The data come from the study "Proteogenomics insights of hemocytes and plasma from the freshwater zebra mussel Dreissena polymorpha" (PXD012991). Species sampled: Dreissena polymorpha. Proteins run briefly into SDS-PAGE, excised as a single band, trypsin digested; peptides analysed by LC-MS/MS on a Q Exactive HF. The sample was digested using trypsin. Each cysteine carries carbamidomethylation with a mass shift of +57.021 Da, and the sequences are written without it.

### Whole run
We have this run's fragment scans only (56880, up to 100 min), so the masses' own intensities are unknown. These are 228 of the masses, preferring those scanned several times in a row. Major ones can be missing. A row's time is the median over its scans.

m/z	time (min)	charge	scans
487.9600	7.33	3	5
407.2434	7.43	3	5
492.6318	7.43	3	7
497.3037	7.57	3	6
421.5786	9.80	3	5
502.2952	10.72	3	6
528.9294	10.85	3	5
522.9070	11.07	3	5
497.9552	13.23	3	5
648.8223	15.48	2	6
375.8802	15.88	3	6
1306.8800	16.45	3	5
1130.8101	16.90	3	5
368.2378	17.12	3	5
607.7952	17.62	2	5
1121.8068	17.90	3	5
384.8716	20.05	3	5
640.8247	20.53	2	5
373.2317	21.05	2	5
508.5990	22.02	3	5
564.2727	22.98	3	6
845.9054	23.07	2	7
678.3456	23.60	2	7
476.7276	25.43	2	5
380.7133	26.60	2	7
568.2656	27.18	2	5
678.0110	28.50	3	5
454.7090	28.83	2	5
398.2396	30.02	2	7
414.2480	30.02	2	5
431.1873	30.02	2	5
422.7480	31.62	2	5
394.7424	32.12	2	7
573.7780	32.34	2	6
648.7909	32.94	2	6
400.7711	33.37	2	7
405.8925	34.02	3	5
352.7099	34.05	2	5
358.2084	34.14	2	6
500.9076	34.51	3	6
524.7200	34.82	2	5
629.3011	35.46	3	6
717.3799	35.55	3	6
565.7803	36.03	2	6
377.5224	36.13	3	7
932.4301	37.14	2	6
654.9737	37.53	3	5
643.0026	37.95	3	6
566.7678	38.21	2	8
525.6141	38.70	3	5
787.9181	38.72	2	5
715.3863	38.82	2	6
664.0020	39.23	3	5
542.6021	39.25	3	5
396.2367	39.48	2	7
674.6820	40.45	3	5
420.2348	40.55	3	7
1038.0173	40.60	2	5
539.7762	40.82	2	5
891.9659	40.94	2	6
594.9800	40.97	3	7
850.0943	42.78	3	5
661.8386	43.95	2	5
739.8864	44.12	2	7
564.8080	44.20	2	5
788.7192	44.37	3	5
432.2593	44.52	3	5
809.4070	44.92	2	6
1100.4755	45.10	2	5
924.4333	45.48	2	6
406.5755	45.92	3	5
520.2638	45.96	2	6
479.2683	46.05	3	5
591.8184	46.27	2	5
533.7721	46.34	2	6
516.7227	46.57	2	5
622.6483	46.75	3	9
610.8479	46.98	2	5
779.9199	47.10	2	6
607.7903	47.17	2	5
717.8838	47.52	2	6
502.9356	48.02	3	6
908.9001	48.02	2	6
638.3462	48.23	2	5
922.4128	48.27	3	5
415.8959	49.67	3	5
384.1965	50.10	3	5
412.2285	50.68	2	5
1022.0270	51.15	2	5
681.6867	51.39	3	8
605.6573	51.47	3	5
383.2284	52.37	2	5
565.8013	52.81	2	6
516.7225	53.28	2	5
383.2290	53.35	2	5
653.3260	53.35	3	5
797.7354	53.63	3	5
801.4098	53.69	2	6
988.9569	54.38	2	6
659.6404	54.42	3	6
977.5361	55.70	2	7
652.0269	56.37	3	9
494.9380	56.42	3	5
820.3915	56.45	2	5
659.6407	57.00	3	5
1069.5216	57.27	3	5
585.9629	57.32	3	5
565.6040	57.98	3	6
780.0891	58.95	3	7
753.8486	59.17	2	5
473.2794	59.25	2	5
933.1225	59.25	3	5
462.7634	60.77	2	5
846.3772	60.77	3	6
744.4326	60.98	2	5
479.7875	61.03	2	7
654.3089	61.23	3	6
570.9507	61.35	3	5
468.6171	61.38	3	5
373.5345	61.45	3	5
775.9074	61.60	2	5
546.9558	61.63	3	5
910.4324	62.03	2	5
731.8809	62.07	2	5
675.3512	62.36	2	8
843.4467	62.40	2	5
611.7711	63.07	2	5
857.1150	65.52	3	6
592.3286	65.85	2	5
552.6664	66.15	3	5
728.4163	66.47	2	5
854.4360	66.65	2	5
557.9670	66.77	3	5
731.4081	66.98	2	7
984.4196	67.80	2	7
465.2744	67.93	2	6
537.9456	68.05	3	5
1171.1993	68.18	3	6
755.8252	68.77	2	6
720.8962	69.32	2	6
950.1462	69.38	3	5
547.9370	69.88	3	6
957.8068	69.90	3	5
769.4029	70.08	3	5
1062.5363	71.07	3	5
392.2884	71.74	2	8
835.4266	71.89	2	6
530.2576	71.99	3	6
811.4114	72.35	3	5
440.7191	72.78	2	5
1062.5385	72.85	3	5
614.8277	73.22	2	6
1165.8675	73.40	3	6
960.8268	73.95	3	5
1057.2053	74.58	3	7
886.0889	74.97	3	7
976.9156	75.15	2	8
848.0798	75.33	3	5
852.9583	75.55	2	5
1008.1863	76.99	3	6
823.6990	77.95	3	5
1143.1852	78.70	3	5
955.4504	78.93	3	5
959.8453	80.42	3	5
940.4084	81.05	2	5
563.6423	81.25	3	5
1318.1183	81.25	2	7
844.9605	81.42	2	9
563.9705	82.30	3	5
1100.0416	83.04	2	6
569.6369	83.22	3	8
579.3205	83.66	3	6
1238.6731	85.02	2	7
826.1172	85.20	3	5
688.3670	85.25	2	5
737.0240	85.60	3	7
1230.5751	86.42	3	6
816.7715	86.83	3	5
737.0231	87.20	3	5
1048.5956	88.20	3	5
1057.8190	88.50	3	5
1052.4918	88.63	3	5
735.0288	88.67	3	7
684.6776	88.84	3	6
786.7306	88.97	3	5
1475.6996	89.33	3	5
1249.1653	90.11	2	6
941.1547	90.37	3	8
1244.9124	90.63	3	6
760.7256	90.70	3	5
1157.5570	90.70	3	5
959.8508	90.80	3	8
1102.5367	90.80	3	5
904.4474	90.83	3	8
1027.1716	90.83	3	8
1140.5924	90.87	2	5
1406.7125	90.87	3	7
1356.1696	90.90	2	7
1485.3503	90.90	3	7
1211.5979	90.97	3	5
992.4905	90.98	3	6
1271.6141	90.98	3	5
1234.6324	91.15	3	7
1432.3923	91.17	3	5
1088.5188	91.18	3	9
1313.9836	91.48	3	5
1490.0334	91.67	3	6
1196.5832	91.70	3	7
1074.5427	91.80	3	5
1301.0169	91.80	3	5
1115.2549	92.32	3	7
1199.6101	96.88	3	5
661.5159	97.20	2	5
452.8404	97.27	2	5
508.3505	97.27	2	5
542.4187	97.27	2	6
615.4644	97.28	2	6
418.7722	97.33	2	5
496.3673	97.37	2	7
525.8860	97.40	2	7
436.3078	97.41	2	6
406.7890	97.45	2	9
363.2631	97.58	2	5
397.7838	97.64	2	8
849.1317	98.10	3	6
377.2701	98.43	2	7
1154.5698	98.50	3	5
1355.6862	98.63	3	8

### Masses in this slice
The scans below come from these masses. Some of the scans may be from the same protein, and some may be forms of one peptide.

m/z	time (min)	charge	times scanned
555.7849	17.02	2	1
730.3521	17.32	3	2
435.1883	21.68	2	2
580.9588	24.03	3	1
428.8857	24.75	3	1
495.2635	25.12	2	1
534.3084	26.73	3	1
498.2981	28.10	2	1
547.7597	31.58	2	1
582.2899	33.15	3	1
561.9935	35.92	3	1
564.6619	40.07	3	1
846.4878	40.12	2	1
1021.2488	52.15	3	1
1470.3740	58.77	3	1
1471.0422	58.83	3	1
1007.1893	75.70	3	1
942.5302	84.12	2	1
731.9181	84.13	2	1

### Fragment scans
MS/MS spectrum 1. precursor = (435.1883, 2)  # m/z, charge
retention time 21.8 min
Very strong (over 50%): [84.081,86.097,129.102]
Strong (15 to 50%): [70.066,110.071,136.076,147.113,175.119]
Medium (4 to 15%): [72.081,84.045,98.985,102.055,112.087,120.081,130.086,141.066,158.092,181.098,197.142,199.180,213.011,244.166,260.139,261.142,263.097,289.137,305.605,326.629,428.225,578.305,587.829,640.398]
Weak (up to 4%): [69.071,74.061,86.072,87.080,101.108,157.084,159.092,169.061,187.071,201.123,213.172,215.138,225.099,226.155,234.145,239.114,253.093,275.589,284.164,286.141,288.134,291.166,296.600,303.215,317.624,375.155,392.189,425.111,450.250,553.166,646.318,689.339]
Possible identities: unassigned

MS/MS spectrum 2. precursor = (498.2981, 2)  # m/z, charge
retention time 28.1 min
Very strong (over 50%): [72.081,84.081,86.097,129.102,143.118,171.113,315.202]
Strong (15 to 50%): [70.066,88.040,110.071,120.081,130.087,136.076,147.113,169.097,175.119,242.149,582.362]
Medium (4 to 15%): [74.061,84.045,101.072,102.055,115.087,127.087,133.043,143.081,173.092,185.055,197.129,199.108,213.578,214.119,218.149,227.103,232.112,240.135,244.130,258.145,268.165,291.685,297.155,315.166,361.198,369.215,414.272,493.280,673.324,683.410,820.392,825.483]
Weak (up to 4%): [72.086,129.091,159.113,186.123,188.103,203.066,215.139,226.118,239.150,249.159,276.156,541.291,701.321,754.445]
Possible identities:
* VAAATPAVPAK (firm)
From: DZF domain-containing protein (DPMN_110979, A0A9D4QNK2)
Explained peaks:
  147.113 y1
  218.149 y2
  315.202 y3
  414.272 y4
  582.362 y6
  291.685 y6^2
  683.410 y7
  754.445 y8
  825.483 y9
  171.113 b2
  242.149 b3
  129.102 y1-18
  130.087 y1-17
  369.215 y8-17^2
  493.280 b6-18
  143.118 a2
  115.087 internal AA-28
  143.081 internal AA
  169.097 internal PA
  173.092 internal AT
  197.129 internal VP
  199.108 internal TP
  214.119 internal AAA
  226.118 internal AAT-18
  244.130 internal AAT
  268.165 internal PAV
  315.166 internal AAAT
  70.066 imm P
  72.081 imm V
  74.061 imm T
  84.081 imm K-17

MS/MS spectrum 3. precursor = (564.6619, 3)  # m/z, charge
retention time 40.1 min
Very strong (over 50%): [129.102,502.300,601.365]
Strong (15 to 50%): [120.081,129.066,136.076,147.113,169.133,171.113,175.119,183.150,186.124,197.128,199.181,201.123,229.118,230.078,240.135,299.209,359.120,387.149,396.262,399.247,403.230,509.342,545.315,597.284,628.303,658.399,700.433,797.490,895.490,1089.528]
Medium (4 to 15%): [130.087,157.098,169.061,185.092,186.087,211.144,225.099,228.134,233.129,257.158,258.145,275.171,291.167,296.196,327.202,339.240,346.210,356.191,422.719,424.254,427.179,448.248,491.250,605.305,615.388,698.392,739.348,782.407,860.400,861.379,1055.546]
Possible identities:
* LGKPIPSSDPVVVGAQK (firm)
From: DZF domain-containing protein (DPMN_110979, A0A9D4QNK2)
Explained peaks:
  147.113 y1
  275.171 y2
  346.210 y3
  403.230 y4
  502.300 y5
  601.365 y6
  700.433 y7
  797.490 y8
  399.247 y8^2
  171.113 b2
  299.209 b3
  396.262 b4
  509.342 b5
  895.490 b9
  448.248 b9^2
  129.102 y1-18
  130.087 y1-17
  258.145 y2-17
  228.134 internal VGA
  296.196 internal PVV
  327.202 internal VVGA
  339.240 internal KPI
  356.191 internal VGAQ
  387.149 internal PSSD
  597.284 internal PIPSSD

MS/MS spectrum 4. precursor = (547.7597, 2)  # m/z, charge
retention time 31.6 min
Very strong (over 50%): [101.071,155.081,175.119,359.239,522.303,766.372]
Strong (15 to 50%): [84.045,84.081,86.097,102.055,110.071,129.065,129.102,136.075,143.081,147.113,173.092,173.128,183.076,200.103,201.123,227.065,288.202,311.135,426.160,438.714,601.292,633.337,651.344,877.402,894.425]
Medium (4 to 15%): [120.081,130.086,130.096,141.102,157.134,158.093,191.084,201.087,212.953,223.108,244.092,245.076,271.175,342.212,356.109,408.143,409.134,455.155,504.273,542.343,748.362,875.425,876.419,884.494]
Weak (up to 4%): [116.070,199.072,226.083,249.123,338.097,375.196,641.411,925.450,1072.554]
Possible identities:
* EAQDEYAIR (firm)
From: acetyl-CoA C-acetyltransferase (DPMN_055698, A0A9D4CQF0)
Explained peaks:
  175.119 y1
  288.202 y2
  359.239 y3
  522.303 y4
  651.344 y5
  766.372 y6
  894.425 y7
  201.087 b2
  158.093 y1-17
  271.175 y2-17
  342.212 y3-17
  633.337 y5-18
  748.362 y6-18
  876.419 y7-18
  877.402 y7-17
  438.714 y7-18^2
  183.076 b2-18
  311.135 b3-18
  426.160 b4-18
  102.055 a1
  173.092 a2
  200.103 internal AQ
  227.065 internal DE-18
  244.092 internal QD
  245.076 internal DE
  84.045 imm E-18
  86.097 imm L/I
  101.071 imm Q
  136.075 imm Y

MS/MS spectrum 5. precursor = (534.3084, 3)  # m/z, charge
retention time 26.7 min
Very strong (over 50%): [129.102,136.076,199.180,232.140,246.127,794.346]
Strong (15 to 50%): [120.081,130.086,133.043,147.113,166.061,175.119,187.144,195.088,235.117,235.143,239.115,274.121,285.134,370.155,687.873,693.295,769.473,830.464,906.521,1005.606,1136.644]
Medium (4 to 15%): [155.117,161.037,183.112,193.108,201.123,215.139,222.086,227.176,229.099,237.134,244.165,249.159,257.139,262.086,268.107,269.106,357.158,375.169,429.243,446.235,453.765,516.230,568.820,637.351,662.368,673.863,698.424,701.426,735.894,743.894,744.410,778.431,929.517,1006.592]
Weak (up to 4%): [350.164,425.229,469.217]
Possible identities:
* IITHMVHALRPGQK (firm)
From: acetyl-CoA C-acetyltransferase (DPMN_055698, A0A9D4CQF0)
Explained peaks:
  147.113 y1
  429.243 y4
  698.424 y6
  769.473 y7
  906.521 y8
  453.765 y8^2
  1005.606 y9
  1136.644 y10
  568.820 y10^2
  637.351 y11^2
  687.873 y12^2
  744.410 y13^2
  227.176 b2
  129.102 y1-18
  130.086 y1-17
  735.894 y13-17^2
  199.180 a2
  370.155 internal THM

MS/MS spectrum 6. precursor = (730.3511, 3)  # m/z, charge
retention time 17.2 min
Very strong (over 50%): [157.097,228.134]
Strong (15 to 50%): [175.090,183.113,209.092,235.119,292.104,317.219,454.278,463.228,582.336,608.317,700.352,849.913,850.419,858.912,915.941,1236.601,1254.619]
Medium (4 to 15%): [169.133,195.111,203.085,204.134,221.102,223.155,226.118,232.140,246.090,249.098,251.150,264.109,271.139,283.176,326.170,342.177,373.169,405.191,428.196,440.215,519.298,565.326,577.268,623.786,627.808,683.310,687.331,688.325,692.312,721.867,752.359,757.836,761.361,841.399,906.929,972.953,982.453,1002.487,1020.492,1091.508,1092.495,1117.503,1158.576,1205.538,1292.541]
Possible identities:
* GVAMNPVEHPHGGGNH[Oxidation]QHIGK (fair)
From: Large ribosomal subunit protein uL2 (DPMN_139097, A0A9D4G8E8), if the peptide is right
Explained peaks:
  204.134 y2
  317.219 y3
  454.278 y4
  582.336 y5
  1020.492 y10
  1254.619 y12
  627.808 y12^2
  858.912 y16^2
  915.941 y17^2
  157.097 b2
  228.134 b3
  849.913 y16-18^2
  906.929 y17-18^2
  972.953 y18-17^2
  175.090 internal AM-28
  203.085 internal AM
  223.155 internal HI-28
  235.119 internal HP
  246.090 internal MN
  251.150 internal HI
  326.170 internal PVE
  440.215 internal NPVE
  463.228 internal PVEH
  850.419 y16-18^2 13C

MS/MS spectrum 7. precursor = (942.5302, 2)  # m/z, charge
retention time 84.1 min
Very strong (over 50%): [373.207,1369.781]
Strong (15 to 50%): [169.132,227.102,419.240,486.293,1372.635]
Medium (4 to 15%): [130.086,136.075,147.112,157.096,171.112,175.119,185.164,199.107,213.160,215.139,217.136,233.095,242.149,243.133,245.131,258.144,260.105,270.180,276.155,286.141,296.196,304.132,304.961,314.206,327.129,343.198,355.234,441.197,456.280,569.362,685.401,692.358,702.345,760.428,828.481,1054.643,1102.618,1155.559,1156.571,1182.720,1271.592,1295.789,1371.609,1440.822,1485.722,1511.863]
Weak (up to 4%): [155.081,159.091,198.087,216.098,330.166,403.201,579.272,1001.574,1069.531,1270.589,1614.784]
Possible identities:
* LMQSELQLLTQIIPEK (firm)
From: Exocyst complex component 7 (DPMN_032429, A0A9D4RK87)
Explained peaks:
  147.112 y1
  276.155 y2
  373.207 y3
  486.293 y4
  828.481 y7
  1054.643 y9
  1182.720 y10
  1295.789 y11
  245.131 b2
  702.345 b6
  1511.863 b13
  130.086 y1-17
  258.144 y2-18
  217.136 a2
  330.166 internal SEL
  343.198 internal LTQ
  355.234 internal LQL
  456.280 internal QLLT

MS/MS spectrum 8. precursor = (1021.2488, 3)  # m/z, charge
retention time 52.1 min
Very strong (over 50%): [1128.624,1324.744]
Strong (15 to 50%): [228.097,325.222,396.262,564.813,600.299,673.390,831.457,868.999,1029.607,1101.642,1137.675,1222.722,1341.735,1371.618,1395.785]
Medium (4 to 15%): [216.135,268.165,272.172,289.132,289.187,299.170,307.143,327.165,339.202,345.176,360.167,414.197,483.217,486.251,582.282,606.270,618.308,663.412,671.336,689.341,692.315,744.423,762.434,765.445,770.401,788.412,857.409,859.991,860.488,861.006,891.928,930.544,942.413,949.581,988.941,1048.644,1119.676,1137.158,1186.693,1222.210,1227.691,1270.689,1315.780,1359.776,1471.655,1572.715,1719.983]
Possible identities:
* ASSVSSVAVSKPAVAPVKAPVPTVSAPTSVAAK via the M+1 peak (firm)
From: DZF domain-containing protein (DPMN_110979, A0A9D4QNK2)
Explained peaks:
  289.187 y3
  673.390 y7
  744.423 y8
  831.457 y9
  1128.624 y12
  564.813 y12^2
  1227.691 y13
  1324.744 y14
  1395.785 y15
  762.434 y16^2
  1719.983 y18
  860.488 y18^2
  1029.607 y22^2
  1137.158 y24^2
  1186.693 y25^2
  1222.210 y26^2
  345.176 b4
  618.308 b7
  689.341 b8
  788.412 b9
  1270.689 b14
  1341.735 b15
  868.999 b19^2
  228.097 b3-18
  327.165 b4-18
  414.197 b5-18
  600.299 b7-18
  671.336 b8-18
  770.401 b9-18
  859.991 b19-18^2
  216.135 internal SK
  268.165 internal PAV
  325.222 internal PVK
  339.202 internal PAVA
  396.262 internal KPAV
  1222.722 y26^2 13C

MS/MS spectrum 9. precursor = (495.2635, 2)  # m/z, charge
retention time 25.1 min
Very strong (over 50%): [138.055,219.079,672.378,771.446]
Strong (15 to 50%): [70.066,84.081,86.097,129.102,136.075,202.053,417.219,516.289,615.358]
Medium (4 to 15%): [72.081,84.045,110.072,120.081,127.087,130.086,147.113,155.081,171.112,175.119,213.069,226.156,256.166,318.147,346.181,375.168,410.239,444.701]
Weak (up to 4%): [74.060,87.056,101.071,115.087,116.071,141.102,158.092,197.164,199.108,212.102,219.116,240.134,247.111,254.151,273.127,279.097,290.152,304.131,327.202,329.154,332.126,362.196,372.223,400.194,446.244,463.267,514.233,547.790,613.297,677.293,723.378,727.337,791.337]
Possible identities:
* AM[Oxidation]VGVVAGGGR (firm)
From: Large ribosomal subunit protein uL2 (DPMN_139097, A0A9D4G8E8)
Explained peaks:
  175.119 y1
  346.181 y4
  417.219 y5
  516.289 y6
  615.358 y7
  672.378 y8
  771.446 y9
  219.079 b2
  318.147 b3
  375.168 b4
  158.092 y1-17
  329.154 y4-17
  400.194 y5-17
  155.081 b2-64
  254.151 b3-64
  410.239 b5-64
  290.152 a3
  463.267 precursor-64^2
  171.112 internal VA
  219.116 internal M[Oxidation]V-28
  247.111 internal M[Oxidation]V
  256.166 internal VGV
  304.131 internal M[Oxidation]VG
  327.202 internal GVVA
  72.081 imm V

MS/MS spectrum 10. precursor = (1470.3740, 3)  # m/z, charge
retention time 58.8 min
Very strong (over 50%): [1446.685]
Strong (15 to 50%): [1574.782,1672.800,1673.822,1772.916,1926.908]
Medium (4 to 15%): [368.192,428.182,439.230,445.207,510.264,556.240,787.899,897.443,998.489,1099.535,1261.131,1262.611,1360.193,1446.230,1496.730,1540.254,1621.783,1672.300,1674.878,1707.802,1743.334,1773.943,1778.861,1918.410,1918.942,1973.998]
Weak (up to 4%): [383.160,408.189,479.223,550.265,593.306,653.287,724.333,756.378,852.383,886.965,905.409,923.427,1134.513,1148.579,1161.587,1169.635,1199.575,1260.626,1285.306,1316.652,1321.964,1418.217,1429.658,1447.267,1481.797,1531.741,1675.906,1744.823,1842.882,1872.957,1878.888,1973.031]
Possible identities:
* TYYQPAQAAATYSTGDAQYQQQTVVVKPSYTTGTTYTAQR via the M+1 peak (firm)
From: DZF domain-containing protein (DPMN_110979, A0A9D4QNK2)
Explained peaks:
  897.443 y8
  998.489 y9
  1099.535 y10
  550.265 y10^2
  1262.611 y11
  1446.685 y13
  1574.782 y14
  787.899 y14^2
  1673.822 y15
  1772.916 y16
  886.965 y16^2
  1973.031 y18
  1260.626 y22^2
  1360.193 y24^2
  1446.230 y26^2
  1496.730 y27^2
  1540.254 y28^2
  1621.783 y29^2
  1672.300 y30^2
  1707.802 y31^2
  1743.334 y32^2
  1778.861 y33^2
  1842.882 y34^2
  1926.908 y36^2
  428.182 b3
  556.240 b4
  653.287 b5
  724.333 b6
  852.383 b7
  923.427 b8
  1429.658 y13-17
  1531.741 y28-17^2
  1918.410 y36-17^2
  905.409 b8-18
  368.192 internal PAQA
  439.230 internal PAQAA
  510.264 internal PAQAAA
  1261.131 y22^2 13C
  1672.800 y30^2 13C

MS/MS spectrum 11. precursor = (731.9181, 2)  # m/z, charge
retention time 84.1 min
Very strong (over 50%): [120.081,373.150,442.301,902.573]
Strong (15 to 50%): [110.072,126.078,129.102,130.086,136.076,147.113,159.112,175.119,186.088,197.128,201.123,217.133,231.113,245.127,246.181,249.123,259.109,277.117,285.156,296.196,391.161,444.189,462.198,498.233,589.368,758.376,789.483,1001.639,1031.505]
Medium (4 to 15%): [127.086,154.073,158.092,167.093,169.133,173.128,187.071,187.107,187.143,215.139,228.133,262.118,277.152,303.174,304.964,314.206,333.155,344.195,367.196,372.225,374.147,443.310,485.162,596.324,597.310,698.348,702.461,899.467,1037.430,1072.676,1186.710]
Possible identities:
* EFNAVLSIFPVVK (firm)
From: Exocyst complex component 7 (DPMN_032429, A0A9D4RK87)
Explained peaks:
  147.113 y1
  246.181 y2
  442.301 y4
  589.368 y5
  702.461 y6
  789.483 y7
  902.573 y8
  1001.639 y9
  1072.676 y10
  1186.710 y11
  277.117 b2
  391.161 b3
  462.198 b4
  129.102 y1-18
  130.086 y1-17
  259.109 b2-18
  373.150 b3-18
  444.189 b4-18
  249.123 a2
  158.092 internal NA-28
  169.133 internal PV-28
  173.128 internal LS-28
  186.088 internal NA
  197.128 internal PV
  201.123 internal LS
  217.133 internal FP-28
  245.127 internal FP
  262.118 internal FN
  285.156 internal NAV
  296.196 internal PVV
  314.206 internal LSI
  333.155 internal FNA
  344.195 internal FPV
  120.081 imm F

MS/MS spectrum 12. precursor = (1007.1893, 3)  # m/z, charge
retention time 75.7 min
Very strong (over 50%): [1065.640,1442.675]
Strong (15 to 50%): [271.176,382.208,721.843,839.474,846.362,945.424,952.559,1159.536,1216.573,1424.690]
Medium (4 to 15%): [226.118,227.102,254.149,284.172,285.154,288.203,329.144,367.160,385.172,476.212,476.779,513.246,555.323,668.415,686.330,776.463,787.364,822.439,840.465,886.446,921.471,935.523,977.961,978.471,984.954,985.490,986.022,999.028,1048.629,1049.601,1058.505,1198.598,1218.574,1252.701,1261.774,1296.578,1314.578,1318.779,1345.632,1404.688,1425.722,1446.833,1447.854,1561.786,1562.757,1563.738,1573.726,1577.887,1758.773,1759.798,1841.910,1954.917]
Possible identities:
* KANLQIGNILPVGQMPEGTIVCCLEHK (firm)
From: Large ribosomal subunit protein uL2 (DPMN_139097, A0A9D4G8E8)
Explained peaks:
  284.172 y2
  686.330 y5
  846.362 y6
  945.424 y7
  1058.505 y8
  1216.573 y10
  1345.632 y11
  1442.675 y12
  721.843 y12^2
  1573.726 y13
  787.364 y13^2
  1758.773 y15
  1954.917 y17
  977.961 y17^2
  555.323 b5
  668.415 b6
  839.474 b8
  952.559 b9
  476.779 b9^2
  1065.640 b10
  1261.774 b12
  1318.779 b13
  1446.833 b14
  1577.887 b15
  1424.690 y12-18
  822.439 b8-17
  935.523 b9-17
  1048.629 b10-17
  227.102 internal PE
  254.149 internal PVG
  285.154 internal IGN
  382.208 internal PVGQ
  385.172 internal PEGT
  513.246 internal PVGQM
  978.471 y17^2 13C

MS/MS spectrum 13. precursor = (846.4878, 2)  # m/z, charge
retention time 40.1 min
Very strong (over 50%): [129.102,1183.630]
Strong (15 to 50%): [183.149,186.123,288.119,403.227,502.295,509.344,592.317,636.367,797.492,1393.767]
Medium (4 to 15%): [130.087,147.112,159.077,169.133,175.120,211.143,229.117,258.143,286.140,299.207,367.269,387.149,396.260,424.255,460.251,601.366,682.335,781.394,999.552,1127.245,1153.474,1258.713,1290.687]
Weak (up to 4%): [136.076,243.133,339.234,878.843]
The same neutral mass as scan 3, in a different charge state and at about the same time. Recurring here: scan 3's b3, b4, b5, y1, y4, y5, y6 and y8.
Possible identities:
* LGKPIPSSDPVVVGAQK (firm)
From: DZF domain-containing protein (DPMN_110979, A0A9D4QNK2)
Explained peaks:
  147.112 y1
  403.227 y4
  502.295 y5
  601.366 y6
  797.492 y8
  999.552 y10
  1183.630 y12
  592.317 y12^2
  1393.767 y14
  299.207 b3
  396.260 b4
  509.344 b5
  129.102 y1-18
  130.087 y1-17
  258.143 y2-17
  636.367 b13-18^2
  183.149 internal PI-28
  186.123 internal GK
  211.143 internal PI
  387.149 internal PSSD

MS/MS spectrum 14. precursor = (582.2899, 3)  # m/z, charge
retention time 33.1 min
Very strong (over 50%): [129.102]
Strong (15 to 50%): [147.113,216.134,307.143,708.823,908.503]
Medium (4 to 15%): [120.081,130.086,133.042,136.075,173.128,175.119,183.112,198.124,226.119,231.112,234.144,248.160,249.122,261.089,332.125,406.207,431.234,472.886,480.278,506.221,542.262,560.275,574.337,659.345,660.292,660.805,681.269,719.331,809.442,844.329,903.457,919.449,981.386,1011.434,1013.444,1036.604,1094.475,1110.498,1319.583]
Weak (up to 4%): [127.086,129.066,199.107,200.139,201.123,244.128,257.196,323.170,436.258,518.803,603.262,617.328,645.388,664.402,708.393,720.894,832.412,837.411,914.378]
Possible identities:
* ISKPPQLHYCDVCK (firm)
From: DZF domain-containing protein (DPMN_110979, A0A9D4QNK2)
Explained peaks:
  147.113 y1
  307.143 y2
  406.207 y3
  681.269 y5
  844.329 y6
  981.386 y7
  1094.475 y8
  1319.583 y10
  660.292 y10^2
  708.823 y11^2
  472.886 y11^3
  201.123 b2
  129.102 y1-18
  130.086 y1-17
  603.262 y9-17^2
  183.112 b2-18
  173.128 a2
  323.170 internal PPQ
  133.042 imm C(cam)
  136.075 imm Y
Likely also present: KKVTLDSFVK (2+), giving b2 257.196, y4 480.278, y6 708.393, y7 809.442, y8 908.503, y9 1036.604

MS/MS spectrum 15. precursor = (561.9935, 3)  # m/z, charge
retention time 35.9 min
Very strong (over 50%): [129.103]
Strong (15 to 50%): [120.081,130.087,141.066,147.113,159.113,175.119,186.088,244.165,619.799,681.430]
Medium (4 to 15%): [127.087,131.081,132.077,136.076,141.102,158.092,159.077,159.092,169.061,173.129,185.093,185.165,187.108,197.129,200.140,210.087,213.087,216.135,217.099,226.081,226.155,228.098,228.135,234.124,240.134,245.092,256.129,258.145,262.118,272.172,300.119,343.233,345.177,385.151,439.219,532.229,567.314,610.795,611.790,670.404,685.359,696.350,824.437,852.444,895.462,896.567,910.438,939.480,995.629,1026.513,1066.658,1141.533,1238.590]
Possible identities:
* ASSVSSVAVSKPAVAPVK (good)
* ASSVSSVAVSKPAVAVPK (speculative)
The peaks leave doubt about the order of one residue pair.
From: DZF domain-containing protein (DPMN_110979, A0A9D4QNK2)
Explained peaks, assuming the first:
  147.113 y1
  343.233 y3
  681.430 y7
  896.567 y9
  995.629 y10
  1066.658 y11
  670.404 y14^2
  159.077 b2
  345.177 b4
  129.103 y1-18
  130.087 y1-17
  141.066 b2-18
  228.098 b3-18
  131.081 a2
  240.134 internal SVA-18
  258.145 internal SVA

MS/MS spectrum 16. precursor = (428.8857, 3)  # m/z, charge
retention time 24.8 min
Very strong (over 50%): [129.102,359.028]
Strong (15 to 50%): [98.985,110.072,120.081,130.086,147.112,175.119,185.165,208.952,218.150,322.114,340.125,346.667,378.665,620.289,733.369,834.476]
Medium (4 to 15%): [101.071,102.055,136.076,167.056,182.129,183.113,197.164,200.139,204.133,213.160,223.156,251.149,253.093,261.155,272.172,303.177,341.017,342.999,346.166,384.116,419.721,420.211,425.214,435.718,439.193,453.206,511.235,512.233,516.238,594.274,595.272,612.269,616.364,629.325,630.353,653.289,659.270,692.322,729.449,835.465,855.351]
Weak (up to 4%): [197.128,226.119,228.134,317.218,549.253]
Possible identities:
* LVSDHIAESDAK (firm)
From: DZF domain-containing protein (DPMN_110979, A0A9D4QNK2)
Explained peaks:
  147.112 y1
  218.150 y2
  420.211 y4
  549.253 y5
  620.289 y6
  733.369 y7
  435.718 y8^2
  213.160 b2
  129.102 y1-18
  130.086 y1-17
  200.139 y2-18
  185.165 a2
  322.114 internal SDH-18
  340.125 internal SDH
  439.193 internal VSDH
  453.206 internal SDHI
  102.055 imm E
  110.072 imm H

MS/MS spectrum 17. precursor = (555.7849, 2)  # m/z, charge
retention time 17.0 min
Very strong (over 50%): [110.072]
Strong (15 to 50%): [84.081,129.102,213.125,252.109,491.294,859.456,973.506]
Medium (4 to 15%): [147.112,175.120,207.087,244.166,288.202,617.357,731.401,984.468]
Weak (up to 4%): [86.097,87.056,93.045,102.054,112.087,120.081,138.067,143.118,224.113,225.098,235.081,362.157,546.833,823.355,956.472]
Possible identities:
* HNQNTVELR (good)
From: Exocyst complex component 7 (DPMN_032429, A0A9D4RK87)
Explained peaks:
  175.120 y1
  288.202 y2
  617.357 y5
  731.401 y6
  859.456 y7
  973.506 y8
  252.109 b2
  823.355 b7
  956.472 y8-17
  235.081 b2-17
  362.157 b3-18
  224.113 a2
  86.097 imm L/I
  87.056 imm N
  102.054 imm E
  110.072 imm H
  112.087 imm R-17

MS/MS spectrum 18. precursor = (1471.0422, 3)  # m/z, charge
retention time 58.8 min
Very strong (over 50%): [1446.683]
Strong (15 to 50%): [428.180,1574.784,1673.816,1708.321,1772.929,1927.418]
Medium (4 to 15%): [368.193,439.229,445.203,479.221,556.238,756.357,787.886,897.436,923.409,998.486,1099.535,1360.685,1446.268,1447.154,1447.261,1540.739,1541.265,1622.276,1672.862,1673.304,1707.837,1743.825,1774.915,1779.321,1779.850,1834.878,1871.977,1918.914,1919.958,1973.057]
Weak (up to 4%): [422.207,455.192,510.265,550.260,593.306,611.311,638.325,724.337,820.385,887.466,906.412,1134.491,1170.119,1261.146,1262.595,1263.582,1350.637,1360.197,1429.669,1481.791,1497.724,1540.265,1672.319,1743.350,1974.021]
Possible identities:
* TYYQPAQAAATYSTGDAQYQ[Deamidated]QQTVVVKPSYTTGTTYTAQR via the M+2 peak (speculative)
* TYYQPAQAAATYSTGDAQYQQ[Deamidated]QTVVVKPSYTTGTTYTAQR via the M+2 peak (speculative)
* TYYQPAQAAATYSTGDAQYQQQ[Deamidated]TVVVKPSYTTGTTYTAQR via the M+2 peak (speculative)
* TYYQPAQAAATYSTGDAQ[Deamidated]YQQQTVVVKPSYTTGTTYTAQR via the M+2 peak (speculative)
From: DZF domain-containing protein (DPMN_110979, A0A9D4QNK2)
Explained peaks, assuming the first:
  638.325 y5
  897.436 y8
  998.486 y9
  1099.535 y10
  1262.595 y11
  1446.683 y13
  1574.784 y14
  787.886 y14^2
  1673.816 y15
  1772.929 y16
  1871.977 y17
  1973.057 y18
  1261.146 y22^2
  1360.685 y24^2
  1540.739 y28^2
  1622.276 y29^2
  1708.321 y31^2
  1743.825 y32^2
  1779.321 y33^2
  1927.418 y36^2
  428.180 b3
  556.238 b4
  724.337 b6
  923.409 b8
  1429.669 y13-17
  1834.878 y34-17^2
  1918.914 y36-17^2
  906.412 b8-17
  368.193 internal PAQA
  439.229 internal PAQAA
  455.192 internal YYQ
  510.265 internal PAQAAA

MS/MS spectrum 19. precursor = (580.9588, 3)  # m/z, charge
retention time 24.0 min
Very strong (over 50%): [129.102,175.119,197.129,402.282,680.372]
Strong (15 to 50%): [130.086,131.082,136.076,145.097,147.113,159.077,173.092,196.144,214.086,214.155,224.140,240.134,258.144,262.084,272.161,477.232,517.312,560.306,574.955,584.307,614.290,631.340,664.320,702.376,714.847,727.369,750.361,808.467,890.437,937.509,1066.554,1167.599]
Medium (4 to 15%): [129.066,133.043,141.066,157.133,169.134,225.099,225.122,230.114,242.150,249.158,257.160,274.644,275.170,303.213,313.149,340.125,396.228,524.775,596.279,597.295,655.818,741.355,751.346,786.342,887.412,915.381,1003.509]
Possible identities:
* QLATCTEEKYDVKR (firm)
From: DZF domain-containing protein (DPMN_110979, A0A9D4QNK2)
Explained peaks:
  175.119 y1
  303.213 y2
  402.282 y3
  517.312 y4
  680.372 y5
  808.467 y6
  937.509 y7
  1066.554 y8
  1167.599 y9
  584.307 y9^2
  664.320 y10^2
  714.847 y11^2
  750.361 y12^2
  242.150 b2
  524.775 y8-18^2
  741.355 y12-18^2
  224.140 b2-18
  225.122 b2-17
  396.228 b4-18
  786.342 b7-18
  915.381 b8-18
  214.155 a2
  574.955 precursor-18^3
  145.097 internal AT-28
  173.092 internal AT
  240.134 internal EK-18
  258.144 internal EK
  262.084 internal TC
  133.043 imm C(cam)
  136.076 imm Y

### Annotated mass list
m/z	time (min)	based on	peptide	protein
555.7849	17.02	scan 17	HNQNTVELR	Exocyst complex component 7 (A0A9D4RK87)
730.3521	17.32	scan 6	GVAMNPVEHPHGGGNH[Oxidation]QHIGK (uncertain)	Large ribosomal subunit protein uL2 (A0A9D4G8E8), if the peptide is right
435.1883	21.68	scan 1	unassigned	-
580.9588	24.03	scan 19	QLATCTEEKYDVKR	DZF domain-containing protein (A0A9D4QNK2)
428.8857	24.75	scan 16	LVSDHIAESDAK	DZF domain-containing protein (A0A9D4QNK2)
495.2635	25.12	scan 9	AM[Oxidation]VGVVAGGGR	Large ribosomal subunit protein uL2 (A0A9D4G8E8)
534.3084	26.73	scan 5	IITHMVHALRPGQK	acetyl-CoA C-acetyltransferase (A0A9D4CQF0)
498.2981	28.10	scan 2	VAAATPAVPAK	DZF domain-containing protein (A0A9D4QNK2)
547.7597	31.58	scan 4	EAQDEYAIR	acetyl-CoA C-acetyltransferase (A0A9D4CQF0)
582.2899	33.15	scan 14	ISKPPQLHYCDVCK	DZF domain-containing protein (A0A9D4QNK2)
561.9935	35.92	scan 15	ASSVSSVAVSKPAVAPVK	DZF domain-containing protein (A0A9D4QNK2)
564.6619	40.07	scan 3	LGKPIPSSDPVVVGAQK	DZF domain-containing protein (A0A9D4QNK2)
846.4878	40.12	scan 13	LGKPIPSSDPVVVGAQK	DZF domain-containing protein (A0A9D4QNK2)
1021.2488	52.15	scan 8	ASSVSSVAVSKPAVAPVKAPVPTVSAPTSVAAK via the M+1 peak	DZF domain-containing protein (A0A9D4QNK2)
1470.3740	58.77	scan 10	TYYQPAQAAATYSTGDAQYQQQTVVVKPSYTTGTTYTAQR via the M+1 peak	DZF domain-containing protein (A0A9D4QNK2)
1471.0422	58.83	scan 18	TYYQPAQAAATYSTGDAQYQ[Deamidated]QQTVVVKPSYTTGTTYTAQR via the M+2 peak (uncertain)	DZF domain-containing protein (A0A9D4QNK2)
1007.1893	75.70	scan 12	KANLQIGNILPVGQMPEGTIVCCLEHK	Large ribosomal subunit protein uL2 (A0A9D4G8E8)
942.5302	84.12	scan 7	LMQSELQLLTQIIPEK	Exocyst complex component 7 (A0A9D4RK87)
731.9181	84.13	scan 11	EFNAVLSIFPVVK	Exocyst complex component 7 (A0A9D4RK87)

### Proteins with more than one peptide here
- Scans 2, 3, 8, 10, 13, 14, 15, 16, 18 and 19: 8 peptides of DZF domain-containing protein (DPMN_110979, A0A9D4QNK2). These scans cover residues 81-120, 220-233, 308-357, 588-599, 625-635 and 702-715 of its 949 residues.
- Scans 4 and 5: 2 peptides of acetyl-CoA C-acetyltransferase (DPMN_055698, A0A9D4CQF0). These scans cover residues 198-206 and 382-395 of its 415 residues.
- Scans 7, 11 and 17: 3 peptides of Exocyst complex component 7 (DPMN_032429, A0A9D4RK87). These scans cover residues 127-135, 328-343 and 379-391 of its 696 residues.
- Scans 9 and 12: 2 peptides of Large ribosomal subunit protein uL2 (DPMN_139097, A0A9D4G8E8). These scans cover residues 93-119 and 164-174 of its 259 residues. Scan 6 may belong here too.